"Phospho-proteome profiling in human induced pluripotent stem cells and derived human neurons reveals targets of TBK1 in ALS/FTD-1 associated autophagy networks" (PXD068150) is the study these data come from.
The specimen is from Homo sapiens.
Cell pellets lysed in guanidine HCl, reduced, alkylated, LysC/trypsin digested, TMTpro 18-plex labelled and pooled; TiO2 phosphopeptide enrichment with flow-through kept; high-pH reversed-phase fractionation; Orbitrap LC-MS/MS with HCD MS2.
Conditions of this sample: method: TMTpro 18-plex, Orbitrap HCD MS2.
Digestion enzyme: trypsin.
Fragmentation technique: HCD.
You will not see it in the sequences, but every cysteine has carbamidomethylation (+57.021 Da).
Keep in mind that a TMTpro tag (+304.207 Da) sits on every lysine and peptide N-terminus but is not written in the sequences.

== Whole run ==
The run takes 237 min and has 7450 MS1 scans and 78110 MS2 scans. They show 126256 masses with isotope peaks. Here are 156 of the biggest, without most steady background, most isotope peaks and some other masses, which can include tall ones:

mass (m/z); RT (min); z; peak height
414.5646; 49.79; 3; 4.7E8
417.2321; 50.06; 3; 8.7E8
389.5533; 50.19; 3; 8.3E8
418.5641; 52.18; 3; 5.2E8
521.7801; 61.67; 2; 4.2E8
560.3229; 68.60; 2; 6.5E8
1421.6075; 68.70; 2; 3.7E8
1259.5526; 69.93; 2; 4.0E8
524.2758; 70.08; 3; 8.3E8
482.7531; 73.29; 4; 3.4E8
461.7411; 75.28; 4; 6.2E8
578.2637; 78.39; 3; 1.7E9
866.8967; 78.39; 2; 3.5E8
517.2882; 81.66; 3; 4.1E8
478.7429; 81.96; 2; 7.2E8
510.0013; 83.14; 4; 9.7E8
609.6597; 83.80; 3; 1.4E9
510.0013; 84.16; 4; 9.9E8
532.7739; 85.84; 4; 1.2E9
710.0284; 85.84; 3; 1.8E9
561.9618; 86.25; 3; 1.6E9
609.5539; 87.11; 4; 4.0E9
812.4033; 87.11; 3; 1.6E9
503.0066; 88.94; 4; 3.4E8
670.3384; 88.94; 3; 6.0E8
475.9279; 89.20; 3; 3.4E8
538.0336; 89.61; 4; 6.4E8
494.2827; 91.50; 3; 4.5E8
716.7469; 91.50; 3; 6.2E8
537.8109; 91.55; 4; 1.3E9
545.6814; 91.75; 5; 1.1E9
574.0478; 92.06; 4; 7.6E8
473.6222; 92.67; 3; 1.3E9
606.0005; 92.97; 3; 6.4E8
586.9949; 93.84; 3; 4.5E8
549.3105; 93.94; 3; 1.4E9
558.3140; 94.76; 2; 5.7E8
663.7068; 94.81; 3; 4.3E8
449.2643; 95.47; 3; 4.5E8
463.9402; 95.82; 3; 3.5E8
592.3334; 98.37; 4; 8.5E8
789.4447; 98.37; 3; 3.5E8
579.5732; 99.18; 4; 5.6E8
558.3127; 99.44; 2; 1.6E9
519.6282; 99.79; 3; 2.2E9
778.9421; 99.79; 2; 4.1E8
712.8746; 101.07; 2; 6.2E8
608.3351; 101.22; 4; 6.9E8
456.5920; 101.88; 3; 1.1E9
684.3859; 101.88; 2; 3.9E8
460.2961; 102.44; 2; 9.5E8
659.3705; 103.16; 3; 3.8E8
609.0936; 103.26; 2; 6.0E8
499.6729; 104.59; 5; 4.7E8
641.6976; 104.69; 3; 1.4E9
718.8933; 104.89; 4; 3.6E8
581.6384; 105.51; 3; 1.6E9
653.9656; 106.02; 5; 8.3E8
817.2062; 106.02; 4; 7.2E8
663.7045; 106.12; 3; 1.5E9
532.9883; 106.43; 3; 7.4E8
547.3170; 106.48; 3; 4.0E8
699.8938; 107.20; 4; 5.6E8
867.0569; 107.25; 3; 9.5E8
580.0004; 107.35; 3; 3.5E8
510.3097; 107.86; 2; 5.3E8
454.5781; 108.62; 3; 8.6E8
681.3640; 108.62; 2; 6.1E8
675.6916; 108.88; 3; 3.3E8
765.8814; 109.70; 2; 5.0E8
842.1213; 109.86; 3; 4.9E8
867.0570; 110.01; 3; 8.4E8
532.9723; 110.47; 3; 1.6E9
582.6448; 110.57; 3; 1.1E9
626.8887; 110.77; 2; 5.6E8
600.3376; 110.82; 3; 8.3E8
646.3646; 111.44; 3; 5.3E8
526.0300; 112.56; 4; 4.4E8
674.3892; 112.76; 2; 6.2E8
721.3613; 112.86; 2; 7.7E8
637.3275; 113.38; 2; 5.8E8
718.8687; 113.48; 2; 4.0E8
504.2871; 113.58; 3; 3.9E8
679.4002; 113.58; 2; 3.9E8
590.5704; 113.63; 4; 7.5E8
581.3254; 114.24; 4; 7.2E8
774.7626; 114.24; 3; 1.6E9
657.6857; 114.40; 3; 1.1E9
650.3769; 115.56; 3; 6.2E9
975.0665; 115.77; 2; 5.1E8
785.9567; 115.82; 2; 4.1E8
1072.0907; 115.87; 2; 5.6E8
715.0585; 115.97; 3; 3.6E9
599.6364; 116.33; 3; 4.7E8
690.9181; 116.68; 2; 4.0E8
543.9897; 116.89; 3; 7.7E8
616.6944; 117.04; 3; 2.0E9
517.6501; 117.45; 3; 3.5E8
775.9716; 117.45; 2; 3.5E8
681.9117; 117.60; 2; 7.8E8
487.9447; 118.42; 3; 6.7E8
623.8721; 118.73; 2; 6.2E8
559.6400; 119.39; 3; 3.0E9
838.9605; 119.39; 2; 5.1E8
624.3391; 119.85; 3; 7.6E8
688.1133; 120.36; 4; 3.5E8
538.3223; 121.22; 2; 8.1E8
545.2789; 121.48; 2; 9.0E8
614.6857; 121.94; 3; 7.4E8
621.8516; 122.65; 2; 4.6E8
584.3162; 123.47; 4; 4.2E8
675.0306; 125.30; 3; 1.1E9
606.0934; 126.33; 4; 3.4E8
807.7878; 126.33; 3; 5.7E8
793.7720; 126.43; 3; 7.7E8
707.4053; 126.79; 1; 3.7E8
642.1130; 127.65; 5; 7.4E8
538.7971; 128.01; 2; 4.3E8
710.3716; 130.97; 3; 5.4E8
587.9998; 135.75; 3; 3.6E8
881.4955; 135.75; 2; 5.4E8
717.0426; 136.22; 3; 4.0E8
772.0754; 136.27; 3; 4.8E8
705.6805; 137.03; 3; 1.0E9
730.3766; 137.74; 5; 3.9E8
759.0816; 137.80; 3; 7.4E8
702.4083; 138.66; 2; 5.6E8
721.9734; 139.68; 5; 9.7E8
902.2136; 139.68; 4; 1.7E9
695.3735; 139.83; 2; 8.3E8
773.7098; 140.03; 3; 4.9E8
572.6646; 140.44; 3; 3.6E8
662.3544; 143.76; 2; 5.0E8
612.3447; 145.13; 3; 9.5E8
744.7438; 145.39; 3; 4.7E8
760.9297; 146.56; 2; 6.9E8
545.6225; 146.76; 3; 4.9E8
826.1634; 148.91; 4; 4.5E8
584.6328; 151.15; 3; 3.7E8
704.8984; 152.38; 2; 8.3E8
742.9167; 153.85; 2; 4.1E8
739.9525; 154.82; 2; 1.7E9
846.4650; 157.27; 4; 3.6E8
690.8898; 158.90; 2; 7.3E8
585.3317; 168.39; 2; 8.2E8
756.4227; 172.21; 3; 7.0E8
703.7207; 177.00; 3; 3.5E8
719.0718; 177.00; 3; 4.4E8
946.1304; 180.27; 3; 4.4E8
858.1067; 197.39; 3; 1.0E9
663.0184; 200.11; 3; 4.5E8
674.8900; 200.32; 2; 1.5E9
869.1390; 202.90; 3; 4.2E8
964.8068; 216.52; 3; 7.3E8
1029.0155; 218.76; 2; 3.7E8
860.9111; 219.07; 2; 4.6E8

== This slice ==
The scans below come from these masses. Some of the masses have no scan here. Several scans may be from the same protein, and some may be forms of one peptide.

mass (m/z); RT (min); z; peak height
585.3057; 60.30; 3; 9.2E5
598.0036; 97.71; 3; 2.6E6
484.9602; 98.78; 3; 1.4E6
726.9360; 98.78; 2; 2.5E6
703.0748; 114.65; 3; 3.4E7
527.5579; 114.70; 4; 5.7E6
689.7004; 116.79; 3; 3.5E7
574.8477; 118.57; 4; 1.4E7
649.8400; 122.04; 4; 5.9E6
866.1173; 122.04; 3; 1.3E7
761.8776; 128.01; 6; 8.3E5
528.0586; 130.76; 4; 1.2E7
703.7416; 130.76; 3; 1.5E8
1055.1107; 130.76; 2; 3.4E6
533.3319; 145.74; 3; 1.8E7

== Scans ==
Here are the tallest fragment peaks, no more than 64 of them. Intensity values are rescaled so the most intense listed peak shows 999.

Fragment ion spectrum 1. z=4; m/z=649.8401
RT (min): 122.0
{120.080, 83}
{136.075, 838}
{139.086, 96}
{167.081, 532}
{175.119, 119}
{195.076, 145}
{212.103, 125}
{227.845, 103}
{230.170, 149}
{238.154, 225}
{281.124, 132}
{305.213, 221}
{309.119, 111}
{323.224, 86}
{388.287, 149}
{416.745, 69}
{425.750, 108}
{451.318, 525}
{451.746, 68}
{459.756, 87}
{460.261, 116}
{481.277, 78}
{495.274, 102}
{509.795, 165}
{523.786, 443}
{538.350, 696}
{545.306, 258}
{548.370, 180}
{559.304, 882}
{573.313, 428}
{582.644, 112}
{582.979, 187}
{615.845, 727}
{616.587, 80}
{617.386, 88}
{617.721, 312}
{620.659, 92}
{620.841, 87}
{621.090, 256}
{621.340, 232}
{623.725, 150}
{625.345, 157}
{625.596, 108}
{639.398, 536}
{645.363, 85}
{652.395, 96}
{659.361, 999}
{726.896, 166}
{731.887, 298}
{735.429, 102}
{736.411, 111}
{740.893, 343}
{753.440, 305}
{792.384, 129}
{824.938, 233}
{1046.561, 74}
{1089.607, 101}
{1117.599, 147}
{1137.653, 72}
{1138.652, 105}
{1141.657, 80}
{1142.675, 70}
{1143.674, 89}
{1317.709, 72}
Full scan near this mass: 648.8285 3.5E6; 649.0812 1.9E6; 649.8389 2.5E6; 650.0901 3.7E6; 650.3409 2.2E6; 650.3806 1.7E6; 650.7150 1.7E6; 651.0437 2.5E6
Peptide call: RSQANGAGALSYVS(+79.97)PNTSK 99%
Protein: Poly(A)-specific ribonuclease PARN (PARN, O95453)
Matched peaks: 659.361 b11 2+, 559.304 b9 2+, 136.075 Imm-Y, 615.845 b10 2+, 538.350 y2, 639.398 y3, 451.318 y1, 523.786 b8 2+, 740.893 b12 2+, 753.440 y4, 731.887 b12-H2O 2+, 824.938 b14-H3PO4 2+, 305.213 cleaved tag, 726.896 y11-H3PO4 2+, 509.795 y7-H3PO4 2+, 625.345 precursor-H3PO4 4+, 1117.599 b9, 212.103 int(PN), 460.261 y6-H3PO4 2+, 736.411 y4-NH3, 425.750 y5 2+, 625.596 precursor-H3PO4 4+ isotope, 735.429 y4-H2O, 495.274 b7 2+, 1089.607 a9, 459.756 b6 2+, 1046.561 b8, 1317.709 b11, 416.745 y5-H2O 2+

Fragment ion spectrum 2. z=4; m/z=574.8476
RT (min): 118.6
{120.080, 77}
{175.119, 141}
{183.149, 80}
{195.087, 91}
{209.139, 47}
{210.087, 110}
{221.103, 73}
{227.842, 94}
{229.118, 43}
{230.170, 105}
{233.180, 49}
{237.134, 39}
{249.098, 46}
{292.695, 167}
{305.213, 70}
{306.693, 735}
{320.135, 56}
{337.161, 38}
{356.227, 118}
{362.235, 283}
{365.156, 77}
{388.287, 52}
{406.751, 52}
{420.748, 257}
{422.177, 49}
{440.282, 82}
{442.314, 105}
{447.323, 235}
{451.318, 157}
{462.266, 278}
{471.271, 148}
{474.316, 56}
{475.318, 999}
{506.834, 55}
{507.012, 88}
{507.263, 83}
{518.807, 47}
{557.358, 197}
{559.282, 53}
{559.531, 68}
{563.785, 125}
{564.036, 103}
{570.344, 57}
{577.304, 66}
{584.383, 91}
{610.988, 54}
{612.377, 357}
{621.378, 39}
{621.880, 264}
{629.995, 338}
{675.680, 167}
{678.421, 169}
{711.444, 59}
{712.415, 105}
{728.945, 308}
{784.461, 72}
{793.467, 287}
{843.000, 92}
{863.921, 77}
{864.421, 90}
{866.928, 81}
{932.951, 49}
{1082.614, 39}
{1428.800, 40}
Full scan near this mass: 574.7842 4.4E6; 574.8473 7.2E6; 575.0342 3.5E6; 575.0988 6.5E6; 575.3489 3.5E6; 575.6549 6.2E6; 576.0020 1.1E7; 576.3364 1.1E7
Peptide call: GIHVETLETEKK 99%
Protein: Poly(A)-specific ribonuclease PARN (PARN, O95453)
Matched peaks: 475.318 b2, 306.693 b3 2+, 612.377 b3, 728.945 y7 2+, 793.467 y8 2+, 362.235 b1, 462.266 b6-H2O 2+, 621.880 y5 2+, 420.748 b5 2+, 447.323 a2, 557.358 y4 2+, 678.421 y6 2+, 451.318 y1, 471.271 b6 2+, 356.227 b4 2+, 442.314 y2 2+, 843.000 y9 2+, 584.383 a3, 784.461 y8-H2O 2+, 305.213 cleaved tag, 711.444 b4, 570.344 precursor-H2O 4+, 506.834 y3 2+, 209.139 int(HV-CO), 518.807 b7-H2O 2+, 229.118 int(VE), 237.134 int(HV)

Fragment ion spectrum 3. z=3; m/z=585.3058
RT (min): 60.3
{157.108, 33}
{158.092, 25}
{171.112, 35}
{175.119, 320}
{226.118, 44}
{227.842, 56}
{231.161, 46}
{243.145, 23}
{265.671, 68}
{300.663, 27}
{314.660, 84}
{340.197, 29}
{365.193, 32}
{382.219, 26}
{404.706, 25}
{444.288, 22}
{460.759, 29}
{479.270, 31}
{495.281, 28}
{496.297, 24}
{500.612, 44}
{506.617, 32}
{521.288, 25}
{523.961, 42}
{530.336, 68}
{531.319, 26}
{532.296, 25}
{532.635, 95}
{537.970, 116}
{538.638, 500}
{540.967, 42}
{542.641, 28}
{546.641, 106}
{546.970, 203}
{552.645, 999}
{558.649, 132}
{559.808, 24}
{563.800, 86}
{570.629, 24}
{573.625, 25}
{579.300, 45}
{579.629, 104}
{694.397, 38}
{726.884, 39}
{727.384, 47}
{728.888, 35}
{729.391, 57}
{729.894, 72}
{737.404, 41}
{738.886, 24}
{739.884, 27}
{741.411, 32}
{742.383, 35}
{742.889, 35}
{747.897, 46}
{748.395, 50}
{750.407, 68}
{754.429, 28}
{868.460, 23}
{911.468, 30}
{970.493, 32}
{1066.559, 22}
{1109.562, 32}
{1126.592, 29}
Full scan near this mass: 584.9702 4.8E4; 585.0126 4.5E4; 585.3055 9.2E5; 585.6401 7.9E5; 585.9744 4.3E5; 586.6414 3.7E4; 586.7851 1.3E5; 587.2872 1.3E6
Peptide call: RS(+79.97)PTSSPTPQRR 90%
Protein: Dynamin-1 (DNM1, Q05193)
Matched peaks: 552.645 precursor-H3PO4 3+, 175.119 y1, 579.629 precursor-NH3 3+, 563.800 y10 2+, 314.660 b2 2+, 530.336 b2-H3PO4, 265.671 b2-H3PO4 2+, 231.161 b1 2+, 579.300 precursor-H2O 3+, 226.118 int(PQ), 737.404 y6-NH3, 157.108 y1-H2O, 741.411 b11-H3PO4 2+, 1109.562 y10-NH3, 911.468 y8-NH3, 1126.592 y10, 754.429 y6, 382.219 int(PQR), 158.092 y1-NH3, 404.706 b4-H2O 2+

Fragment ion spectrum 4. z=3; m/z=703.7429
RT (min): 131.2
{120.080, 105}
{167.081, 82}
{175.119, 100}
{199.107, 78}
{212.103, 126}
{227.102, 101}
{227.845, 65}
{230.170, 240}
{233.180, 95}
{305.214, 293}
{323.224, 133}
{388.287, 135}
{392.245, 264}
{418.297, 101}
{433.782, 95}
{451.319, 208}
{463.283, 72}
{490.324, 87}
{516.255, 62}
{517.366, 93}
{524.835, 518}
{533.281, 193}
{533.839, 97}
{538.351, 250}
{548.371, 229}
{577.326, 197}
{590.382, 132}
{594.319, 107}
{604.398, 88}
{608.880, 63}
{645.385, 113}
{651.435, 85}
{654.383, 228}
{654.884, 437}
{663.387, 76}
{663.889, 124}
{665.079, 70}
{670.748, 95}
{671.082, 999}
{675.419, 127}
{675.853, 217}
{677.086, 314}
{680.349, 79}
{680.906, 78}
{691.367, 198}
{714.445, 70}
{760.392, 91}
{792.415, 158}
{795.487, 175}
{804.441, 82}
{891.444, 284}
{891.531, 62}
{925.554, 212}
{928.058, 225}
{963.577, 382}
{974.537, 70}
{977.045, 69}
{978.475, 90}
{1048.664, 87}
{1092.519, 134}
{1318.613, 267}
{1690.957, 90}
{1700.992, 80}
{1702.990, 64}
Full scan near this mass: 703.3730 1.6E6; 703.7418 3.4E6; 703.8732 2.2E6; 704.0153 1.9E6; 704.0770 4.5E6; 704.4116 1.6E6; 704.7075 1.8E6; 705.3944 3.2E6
Peptide call: KELS(+79.97)PAGSISK 99%
Protein: Poly(A)-specific ribonuclease PARN (PARN, O95453)
Matched peaks: 671.082 precursor-H3PO4 3+, 524.835 b4-H3PO4 2+, 963.577 y7, 305.214 cleaved tag, 538.351 y2, 451.319 y1, 795.487 y5, 433.782 b2 2+, 490.324 b3 2+, 1048.664 b4-H3PO4, 651.435 y3, 680.906 b8-H3PO4 2+, 608.880 b6-H3PO4 2+
Likely interfering peptide: SANNTPENSPNFPNFR (3+), giving 175.119 y1, 463.283 b2, 533.281 y4, 577.326 b3, 680.349 y5, 691.367 b4, 792.415 b5, 891.444 y7, 978.475 y8, 1092.519 y9, 1318.613 y11

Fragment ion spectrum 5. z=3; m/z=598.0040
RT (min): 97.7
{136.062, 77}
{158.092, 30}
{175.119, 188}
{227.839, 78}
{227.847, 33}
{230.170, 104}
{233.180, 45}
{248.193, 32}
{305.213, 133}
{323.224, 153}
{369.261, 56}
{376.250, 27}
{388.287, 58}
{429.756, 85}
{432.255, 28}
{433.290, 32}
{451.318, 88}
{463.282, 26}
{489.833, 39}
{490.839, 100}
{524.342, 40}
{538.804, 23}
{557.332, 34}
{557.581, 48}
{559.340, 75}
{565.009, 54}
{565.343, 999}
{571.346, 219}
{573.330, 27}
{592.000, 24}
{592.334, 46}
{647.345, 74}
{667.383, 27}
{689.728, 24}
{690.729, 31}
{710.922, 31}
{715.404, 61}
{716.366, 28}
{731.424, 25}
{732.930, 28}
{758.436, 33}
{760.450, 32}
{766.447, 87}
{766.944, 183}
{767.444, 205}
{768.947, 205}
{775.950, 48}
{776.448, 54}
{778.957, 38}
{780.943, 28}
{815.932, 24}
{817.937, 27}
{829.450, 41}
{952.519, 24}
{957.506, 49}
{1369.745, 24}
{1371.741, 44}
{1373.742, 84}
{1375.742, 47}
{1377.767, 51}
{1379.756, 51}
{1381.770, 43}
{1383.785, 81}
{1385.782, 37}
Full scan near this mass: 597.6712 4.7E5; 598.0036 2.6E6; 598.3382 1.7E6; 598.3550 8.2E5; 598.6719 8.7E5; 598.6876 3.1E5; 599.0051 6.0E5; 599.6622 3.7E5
Peptide call: KQLS(+79.97)SQGTVR 99%
Protein: E3 ubiquitin-protein ligase makorin-2 (MKRN2, Q9H000)
Matched peaks: 565.343 precursor-H3PO4 3+, 175.119 y1, 305.213 cleaved tag, 647.345 y6, 369.261 b1 2+, 957.506 y9-H3PO4, 592.334 precursor-H2O 3+ isotope, 829.450 y8-H3PO4, 524.342 b4-H3PO4 2+, 489.833 b3 2+, 760.450 b9-H3PO4 2+, 433.290 b2 2+, 710.922 b8-H3PO4 2+, 158.092 y1-NH3, 716.366 y7-H3PO4, 432.255 y4, 573.330 b4 2+, 592.000 precursor-H2O 3+

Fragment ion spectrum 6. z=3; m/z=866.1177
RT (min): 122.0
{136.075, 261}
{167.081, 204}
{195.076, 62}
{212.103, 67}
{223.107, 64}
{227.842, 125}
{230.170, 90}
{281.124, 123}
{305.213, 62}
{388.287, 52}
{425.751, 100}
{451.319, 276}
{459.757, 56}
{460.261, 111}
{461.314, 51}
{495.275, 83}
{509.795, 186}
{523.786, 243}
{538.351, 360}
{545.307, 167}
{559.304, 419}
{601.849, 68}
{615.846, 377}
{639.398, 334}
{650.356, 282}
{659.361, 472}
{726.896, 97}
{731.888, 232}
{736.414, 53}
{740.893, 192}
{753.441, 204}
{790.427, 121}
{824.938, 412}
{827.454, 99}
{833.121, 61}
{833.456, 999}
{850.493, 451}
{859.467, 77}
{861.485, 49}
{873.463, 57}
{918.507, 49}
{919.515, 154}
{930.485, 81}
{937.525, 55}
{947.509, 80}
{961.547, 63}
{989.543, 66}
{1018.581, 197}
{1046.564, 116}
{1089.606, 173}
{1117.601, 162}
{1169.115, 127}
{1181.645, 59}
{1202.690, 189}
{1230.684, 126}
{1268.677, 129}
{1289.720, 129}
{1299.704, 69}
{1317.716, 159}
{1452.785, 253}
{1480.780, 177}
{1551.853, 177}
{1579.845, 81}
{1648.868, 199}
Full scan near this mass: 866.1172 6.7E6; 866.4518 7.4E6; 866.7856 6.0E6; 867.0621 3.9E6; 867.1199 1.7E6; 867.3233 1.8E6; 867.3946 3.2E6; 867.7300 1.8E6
Same neutral mass as scan 1, at another charge and at about the same time. The peaks in common include scan 1's b11, b11 2+, b12 2+, y1, y2, y3, y4 and y5 2+.
Peptide call: RSQANGAGALSYVS(+79.97)PNTSK 99%
Protein: Poly(A)-specific ribonuclease PARN (PARN, O95453)
Matched peaks: 833.456 precursor-H3PO4 3+, 659.361 b11 2+, 850.493 y5, 559.304 b9 2+, 824.938 b14-H3PO4 2+, 615.846 b10 2+, 538.351 y2, 639.398 y3, 650.356 b11-H2O 2+, 451.319 y1, 136.075 Imm-Y, 1452.785 y11-H3PO4, 523.786 b8 2+, 731.888 b12-H2O 2+, 753.441 y4, 1648.868 b14-H3PO4, 1018.581 y7-H3PO4, 740.893 b12 2+, 1202.690 a10, 509.795 y7-H3PO4 2+, 1480.780 b12, 1551.853 a13, 1089.606 a9, 1117.601 b9, 1317.716 b11, 919.515 y6-H3PO4, 1268.677 y9-H3PO4, 1289.720 a11, 1230.684 b10, 790.427 b13 2+, 1046.564 b8, 460.261 y6-H3PO4 2+, 425.751 y5 2+, 726.896 y11-H3PO4 2+, 495.275 b7 2+, 930.485 b16-H3PO4 2+, 1579.845 b13, 1299.704 b11-H2O, 212.103 int(PN), 989.543 b7, 961.547 a7, 305.213 cleaved tag, 1181.645 y8-H3PO4, 873.463 b15-H3PO4 2+, 459.757 b6 2+, 736.414 y4-NH3, 461.314 b1, 918.507 b6, 861.485 b5

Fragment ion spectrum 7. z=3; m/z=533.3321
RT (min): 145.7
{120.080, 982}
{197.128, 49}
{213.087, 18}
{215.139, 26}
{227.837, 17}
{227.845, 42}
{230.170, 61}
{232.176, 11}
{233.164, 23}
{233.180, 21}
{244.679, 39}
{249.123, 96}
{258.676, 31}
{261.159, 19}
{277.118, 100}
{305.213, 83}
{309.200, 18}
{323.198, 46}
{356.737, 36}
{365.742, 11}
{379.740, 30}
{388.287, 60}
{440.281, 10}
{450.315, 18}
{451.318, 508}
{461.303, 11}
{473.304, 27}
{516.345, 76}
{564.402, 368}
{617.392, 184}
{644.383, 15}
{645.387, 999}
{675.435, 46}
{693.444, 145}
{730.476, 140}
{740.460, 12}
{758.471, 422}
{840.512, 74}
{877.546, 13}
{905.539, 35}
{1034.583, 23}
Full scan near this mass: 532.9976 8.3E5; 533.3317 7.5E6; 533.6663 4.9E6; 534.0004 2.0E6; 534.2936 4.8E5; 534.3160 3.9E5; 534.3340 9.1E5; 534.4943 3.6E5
Peptide call: unassigned

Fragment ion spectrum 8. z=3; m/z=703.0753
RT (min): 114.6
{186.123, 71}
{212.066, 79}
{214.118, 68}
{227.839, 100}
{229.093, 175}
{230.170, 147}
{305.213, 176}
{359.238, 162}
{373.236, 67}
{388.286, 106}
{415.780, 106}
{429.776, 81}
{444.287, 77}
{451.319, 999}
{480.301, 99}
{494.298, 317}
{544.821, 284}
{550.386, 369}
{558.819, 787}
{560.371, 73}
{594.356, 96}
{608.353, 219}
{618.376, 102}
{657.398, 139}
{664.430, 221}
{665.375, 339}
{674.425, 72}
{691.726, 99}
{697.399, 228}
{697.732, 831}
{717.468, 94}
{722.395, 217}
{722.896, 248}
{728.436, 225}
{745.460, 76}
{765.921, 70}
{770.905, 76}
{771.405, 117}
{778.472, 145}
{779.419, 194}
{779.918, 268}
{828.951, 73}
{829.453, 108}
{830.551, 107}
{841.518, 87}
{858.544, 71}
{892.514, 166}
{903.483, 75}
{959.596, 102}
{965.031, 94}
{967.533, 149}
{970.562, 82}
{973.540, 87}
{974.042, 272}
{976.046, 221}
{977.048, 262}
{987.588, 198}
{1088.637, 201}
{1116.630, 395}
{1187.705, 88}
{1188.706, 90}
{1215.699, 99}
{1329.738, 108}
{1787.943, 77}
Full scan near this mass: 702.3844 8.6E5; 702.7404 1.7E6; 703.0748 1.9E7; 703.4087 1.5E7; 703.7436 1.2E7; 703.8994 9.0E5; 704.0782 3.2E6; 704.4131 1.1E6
Peptide call: RVNAIEEVNNNVK 99%
Protein: ADP-ribosylation factor-binding protein GGA1 (GGA1, Q9UJY5)
Matched peaks: 451.319 y1, 558.819 b7 2+, 1116.630 b7, 550.386 y2, 665.375 b9 2+, 494.298 b6 2+, 779.918 b11 2+ isotope, 722.896 b10 2+ isotope, 697.399 precursor-NH3 3+, 728.436 b4-NH3, 664.430 y3, 608.353 b8 2+, 722.395 b10 2+, 1088.637 a7, 987.588 b6, 779.419 b11 2+, 305.213 cleaved tag, 229.093 int(NN), 892.514 y5, 778.472 y4, 657.398 b3-NH3, 771.405 b11-NH3 2+ isotope, 829.453 b12 2+ isotope, 1329.738 b9, 830.551 a5, 959.596 a6, 1215.699 b8, 717.468 a4, 1188.706 a8 isotope, 1187.705 a8, 841.518 b5-NH3, 970.562 b6-NH3, 429.776 b5 2+, 745.460 b4, 770.905 b11-NH3 2+, 828.951 b12 2+, 674.425 b3, 858.544 b5, 186.123 int(VN-CO), 214.118 int(VN), 373.236 b4 2+

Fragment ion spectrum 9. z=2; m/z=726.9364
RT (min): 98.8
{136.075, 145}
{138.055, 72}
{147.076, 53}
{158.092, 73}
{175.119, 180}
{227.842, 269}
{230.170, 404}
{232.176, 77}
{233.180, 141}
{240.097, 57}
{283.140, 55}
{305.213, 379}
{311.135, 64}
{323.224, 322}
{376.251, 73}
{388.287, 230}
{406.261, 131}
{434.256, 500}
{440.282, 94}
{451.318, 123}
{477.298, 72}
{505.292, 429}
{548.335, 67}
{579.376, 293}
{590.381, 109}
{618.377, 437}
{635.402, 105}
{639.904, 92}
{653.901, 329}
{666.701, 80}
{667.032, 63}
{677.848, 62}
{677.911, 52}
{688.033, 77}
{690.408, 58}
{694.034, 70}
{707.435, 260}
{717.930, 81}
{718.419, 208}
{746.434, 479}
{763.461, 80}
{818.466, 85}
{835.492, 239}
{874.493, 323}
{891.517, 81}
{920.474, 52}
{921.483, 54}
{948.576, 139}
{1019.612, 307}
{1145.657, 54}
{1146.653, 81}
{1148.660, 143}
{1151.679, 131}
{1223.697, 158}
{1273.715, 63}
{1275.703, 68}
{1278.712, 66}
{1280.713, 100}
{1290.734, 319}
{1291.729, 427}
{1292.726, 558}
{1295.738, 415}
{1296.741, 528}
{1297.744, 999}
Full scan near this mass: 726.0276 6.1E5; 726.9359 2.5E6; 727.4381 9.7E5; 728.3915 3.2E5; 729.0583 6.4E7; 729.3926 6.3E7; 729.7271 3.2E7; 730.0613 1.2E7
Peptide call: EALQQKQ 99%
Protein: U6 snRNA-associated Sm-like protein LSm2 (LSM2, Q9Y333)
Matched peaks: 434.256 b1, 746.434 b4, 618.377 b3, 505.292 b2, 305.213 cleaved tag, 653.901 b6 2+, 874.493 b5, 1019.612 y6, 579.376 y2, 707.435 y3, 835.492 y4, 718.419 precursor-NH3 2+, 948.576 y5, 406.261 a1, 590.381 a3, 818.466 y4-NH3, 717.930 precursor-H2O 2+, 477.298 a2, 690.408 y3-NH3, 147.076 y1

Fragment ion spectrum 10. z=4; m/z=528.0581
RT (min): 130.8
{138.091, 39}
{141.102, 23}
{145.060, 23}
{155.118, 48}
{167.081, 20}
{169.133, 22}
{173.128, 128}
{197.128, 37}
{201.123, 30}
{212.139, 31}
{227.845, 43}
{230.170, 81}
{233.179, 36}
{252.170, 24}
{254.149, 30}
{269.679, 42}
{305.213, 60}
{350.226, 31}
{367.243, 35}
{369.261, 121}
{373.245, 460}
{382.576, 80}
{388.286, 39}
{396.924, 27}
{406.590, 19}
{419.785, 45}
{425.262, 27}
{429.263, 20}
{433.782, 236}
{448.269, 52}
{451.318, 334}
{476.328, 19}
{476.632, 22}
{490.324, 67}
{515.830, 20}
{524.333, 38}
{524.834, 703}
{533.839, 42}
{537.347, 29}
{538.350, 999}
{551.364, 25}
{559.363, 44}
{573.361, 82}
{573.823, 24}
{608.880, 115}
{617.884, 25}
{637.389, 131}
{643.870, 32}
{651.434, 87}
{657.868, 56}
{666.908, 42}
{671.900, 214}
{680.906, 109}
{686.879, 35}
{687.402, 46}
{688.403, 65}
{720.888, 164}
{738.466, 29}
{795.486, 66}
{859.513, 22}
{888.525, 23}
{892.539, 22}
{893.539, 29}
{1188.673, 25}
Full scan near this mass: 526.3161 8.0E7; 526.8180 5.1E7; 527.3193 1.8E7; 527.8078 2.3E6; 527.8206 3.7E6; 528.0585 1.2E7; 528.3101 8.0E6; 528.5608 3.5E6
Same neutral mass as scan 4, in a different charge state and at about the same time. The peaks in common include scan 4's b2 2+, b3 2+, y1, y2, y3 and y5.
Peptide call: KELS(+79.97)PAGSISK 99%
Protein: Poly(A)-specific ribonuclease PARN (PARN, O95453)
Matched peaks: 538.350 y2, 524.834 b4-H3PO4 2+, 451.318 y1, 433.782 b2 2+, 720.888 b8-H2O 2+, 637.389 b7-H3PO4 2+, 173.128 int(SI-CO), 369.261 b1 2+, 608.880 b6-H3PO4 2+, 680.906 b8-H3PO4 2+, 651.434 y3, 573.361 b5-H3PO4 2+, 490.324 b3 2+, 795.486 y5, 305.213 cleaved tag, 657.868 b6 2+, 269.679 y2 2+, 201.123 int(SI), 738.466 y4, 573.823 b4 2+, 145.060 int(GS)

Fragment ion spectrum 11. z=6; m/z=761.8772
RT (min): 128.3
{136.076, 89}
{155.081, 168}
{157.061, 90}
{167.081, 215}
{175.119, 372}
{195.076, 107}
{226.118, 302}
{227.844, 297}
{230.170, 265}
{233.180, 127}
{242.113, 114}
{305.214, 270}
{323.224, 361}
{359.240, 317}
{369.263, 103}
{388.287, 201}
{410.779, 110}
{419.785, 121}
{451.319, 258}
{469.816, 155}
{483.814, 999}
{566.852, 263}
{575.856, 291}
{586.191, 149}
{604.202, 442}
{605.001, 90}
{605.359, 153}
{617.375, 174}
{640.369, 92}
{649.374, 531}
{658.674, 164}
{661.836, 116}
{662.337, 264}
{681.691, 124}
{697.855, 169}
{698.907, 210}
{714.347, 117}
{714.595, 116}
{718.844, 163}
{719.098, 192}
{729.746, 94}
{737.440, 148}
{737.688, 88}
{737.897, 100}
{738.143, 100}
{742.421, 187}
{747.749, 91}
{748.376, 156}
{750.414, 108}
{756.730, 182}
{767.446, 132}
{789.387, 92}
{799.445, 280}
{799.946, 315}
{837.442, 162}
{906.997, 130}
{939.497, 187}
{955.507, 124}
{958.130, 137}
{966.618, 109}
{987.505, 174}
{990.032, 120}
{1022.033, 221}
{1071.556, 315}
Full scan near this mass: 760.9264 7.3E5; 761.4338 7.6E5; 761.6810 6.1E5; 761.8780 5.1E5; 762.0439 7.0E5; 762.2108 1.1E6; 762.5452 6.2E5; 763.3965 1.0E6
Peptide call: KTQPSM(+15.99)VSNPGSCSDPQPS(+79.97)PEM(+15.99)KPHSYLDAIR 70% / KTQPSM(+15.99)VSNPGSCS(+79.97)DPQPSPEM(+15.99)KPHSYLDAIR 10% / KTQPSM(+15.99)VSNPGS(+79.97)CSDPQPSPEM(+15.99)KPHSYLDAIR 5%
Localization is not certain.
Protein: E3 ubiquitin-protein ligase makorin-2 (MKRN2, Q9H000)
Matched peaks, assuming the first: 483.814 b3 2+, 649.374 b6 2+, 604.202 int(PGSCSD), 175.119 y1, 359.240 y3, 799.946 b9 2+ isotope, 1071.556 y9, 226.118 int(QP), 575.856 b5 2+, 799.445 b9 2+, 305.214 cleaved tag, 566.852 b5-H2O 2+, 1022.033 y15-H3PO4 2+, 698.907 b7 2+, 742.421 b8 2+, 155.081 int(PG), 837.442 y7, 419.785 b2 2+, 714.347 y15 3+, 242.113 int(PGS), 410.779 b2-H2O 2+, 966.618 b3, 750.414 y6, 369.263 b1 2+, 640.369 b6-H2O 2+, 789.387 y17 3+, 136.076 Imm-Y

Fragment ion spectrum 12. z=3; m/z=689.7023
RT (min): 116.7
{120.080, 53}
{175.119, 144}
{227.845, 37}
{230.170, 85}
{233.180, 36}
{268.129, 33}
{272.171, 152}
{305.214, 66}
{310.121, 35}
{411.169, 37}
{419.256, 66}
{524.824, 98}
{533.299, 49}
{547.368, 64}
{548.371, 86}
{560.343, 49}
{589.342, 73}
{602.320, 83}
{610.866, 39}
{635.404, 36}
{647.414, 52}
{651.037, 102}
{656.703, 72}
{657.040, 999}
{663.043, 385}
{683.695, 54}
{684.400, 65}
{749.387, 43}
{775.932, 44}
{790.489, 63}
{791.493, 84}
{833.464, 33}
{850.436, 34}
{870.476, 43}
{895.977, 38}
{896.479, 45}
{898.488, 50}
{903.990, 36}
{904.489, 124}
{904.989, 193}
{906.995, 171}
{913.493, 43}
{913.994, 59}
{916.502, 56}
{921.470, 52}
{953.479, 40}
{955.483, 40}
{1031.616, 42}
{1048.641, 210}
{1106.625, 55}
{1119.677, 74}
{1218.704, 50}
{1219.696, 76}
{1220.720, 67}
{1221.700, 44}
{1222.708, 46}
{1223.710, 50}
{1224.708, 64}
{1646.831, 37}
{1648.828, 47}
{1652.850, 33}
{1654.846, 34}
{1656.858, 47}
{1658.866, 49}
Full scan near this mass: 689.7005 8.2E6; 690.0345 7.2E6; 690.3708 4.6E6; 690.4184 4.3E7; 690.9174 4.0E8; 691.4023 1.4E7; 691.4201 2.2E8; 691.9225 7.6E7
Peptide call: NNS(+79.97)FTAPSTVGKR 99%
Protein: Poly(A)-specific ribonuclease PARN (PARN, O95453)
Matched peaks: 657.040 precursor-H3PO4 3+, 1048.641 y7, 175.119 y1, 524.824 y7 2+, 602.320 b3-H3PO4, 1119.677 y8, 1220.720 y9, 305.214 cleaved tag, 419.256 b1, 684.400 y10 2+, 683.695 precursor-H2O 3+, 120.080 Imm-F, 921.470 b6-H3PO4, 647.414 y3-NH3, 533.299 b2, 560.343 y8 2+, 1648.828 y12, 775.932 y12-H3PO4 2+, 749.387 b4-H3PO4, 1031.616 y7-NH3, 610.866 y9 2+, 850.436 b5-H3PO4

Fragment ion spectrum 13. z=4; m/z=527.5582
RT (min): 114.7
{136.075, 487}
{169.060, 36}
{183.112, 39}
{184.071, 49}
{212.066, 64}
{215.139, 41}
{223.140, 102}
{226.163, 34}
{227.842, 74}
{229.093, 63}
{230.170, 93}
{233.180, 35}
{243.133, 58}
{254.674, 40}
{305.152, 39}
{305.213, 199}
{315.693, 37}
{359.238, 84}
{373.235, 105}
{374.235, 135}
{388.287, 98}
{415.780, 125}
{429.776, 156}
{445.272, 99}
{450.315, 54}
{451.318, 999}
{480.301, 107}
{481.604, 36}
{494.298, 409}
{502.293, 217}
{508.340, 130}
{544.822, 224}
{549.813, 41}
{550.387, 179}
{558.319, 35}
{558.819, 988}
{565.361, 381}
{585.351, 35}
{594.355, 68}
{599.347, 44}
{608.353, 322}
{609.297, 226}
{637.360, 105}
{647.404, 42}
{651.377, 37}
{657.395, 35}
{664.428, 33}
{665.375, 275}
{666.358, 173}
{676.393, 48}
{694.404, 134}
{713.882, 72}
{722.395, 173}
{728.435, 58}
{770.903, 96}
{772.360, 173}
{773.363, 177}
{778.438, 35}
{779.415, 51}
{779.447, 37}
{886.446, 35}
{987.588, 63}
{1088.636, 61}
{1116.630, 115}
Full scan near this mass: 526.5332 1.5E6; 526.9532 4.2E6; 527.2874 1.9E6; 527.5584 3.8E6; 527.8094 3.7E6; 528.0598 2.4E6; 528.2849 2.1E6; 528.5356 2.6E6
The same neutral mass as scan 8, at another charge and at about the same time. Shared peaks include that scan's b7 2+, b8 2+, b9 2+, b10 2+, b11 2+, y1, y2 and y3.
Peptide call: RVNAIEEVNNNVK 99%
Protein: ADP-ribosylation factor-binding protein GGA1 (GGA1, Q9UJY5)
Matched peaks: 451.318 y1, 558.819 b7 2+, 494.298 b6 2+, 608.353 b8 2+, 665.375 b9 2+, 305.213 cleaved tag, 550.387 y2, 722.395 b10 2+, 429.776 b5 2+, 1116.630 b7, 373.235 b4 2+, 770.903 b11-NH3 2+, 713.882 b10-NH3 2+, 229.093 int(NN), 987.588 b6, 1088.636 a7, 728.435 b4-NH3, 243.133 int(IE), 779.415 b11 2+, 599.347 b8-H2O 2+, 647.404 y3-NH3, 215.139 int(IE-CO), 549.813 b7-H2O 2+, 657.395 b3-NH3, 226.163 y1 2+, 664.428 y3

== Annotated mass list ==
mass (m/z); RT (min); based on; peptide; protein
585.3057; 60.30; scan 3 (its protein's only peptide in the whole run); RS(+79.97)PTSSPTPQRR; DNM1 (rests on one peptide)
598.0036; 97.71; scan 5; KQLS(+79.97)SQGTVR; MKRN2
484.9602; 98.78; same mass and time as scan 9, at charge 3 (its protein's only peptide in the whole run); EALQQKQ; LSM2 (rests on one peptide)
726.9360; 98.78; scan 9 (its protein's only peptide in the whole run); EALQQKQ; LSM2 (rests on one peptide)
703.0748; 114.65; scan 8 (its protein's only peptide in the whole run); RVNAIEEVNNNVK; GGA1 (rests on one peptide)
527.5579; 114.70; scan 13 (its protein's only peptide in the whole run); RVNAIEEVNNNVK; GGA1 (rests on one peptide)
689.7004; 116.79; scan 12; NNS(+79.97)FTAPSTVGKR; PARN
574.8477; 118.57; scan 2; GIHVETLETEKK; PARN
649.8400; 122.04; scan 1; RSQANGAGALSYVS(+79.97)PNTSK; PARN
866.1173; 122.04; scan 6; RSQANGAGALSYVS(+79.97)PNTSK; PARN
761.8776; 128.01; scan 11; KTQPSM(+15.99)VSNPGSCSDPQPS(+79.97)PEM(+15.99)KPHSYLDAIR (site uncertain); MKRN2
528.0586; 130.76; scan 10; KELS(+79.97)PAGSISK; PARN
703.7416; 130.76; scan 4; KELS(+79.97)PAGSISK; PARN
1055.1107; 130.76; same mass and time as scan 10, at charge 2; KELS(+79.97)PAGSISK; PARN
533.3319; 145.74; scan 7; not assigned; -

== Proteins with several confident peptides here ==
- Scans 1, 2, 4, 6, 10 and 12: 4 peptides of Poly(A)-specific ribonuclease PARN (PARN, O95453). These scans cover residues 150-168, 224-235, 555-567 and 616-626 of its 639 residues.
- Scans 5 and 11: 2 peptides of E3 ubiquitin-protein ligase makorin-2 (MKRN2, Q9H000). These scans cover residues 121-152 and 362-371 of its 416 residues.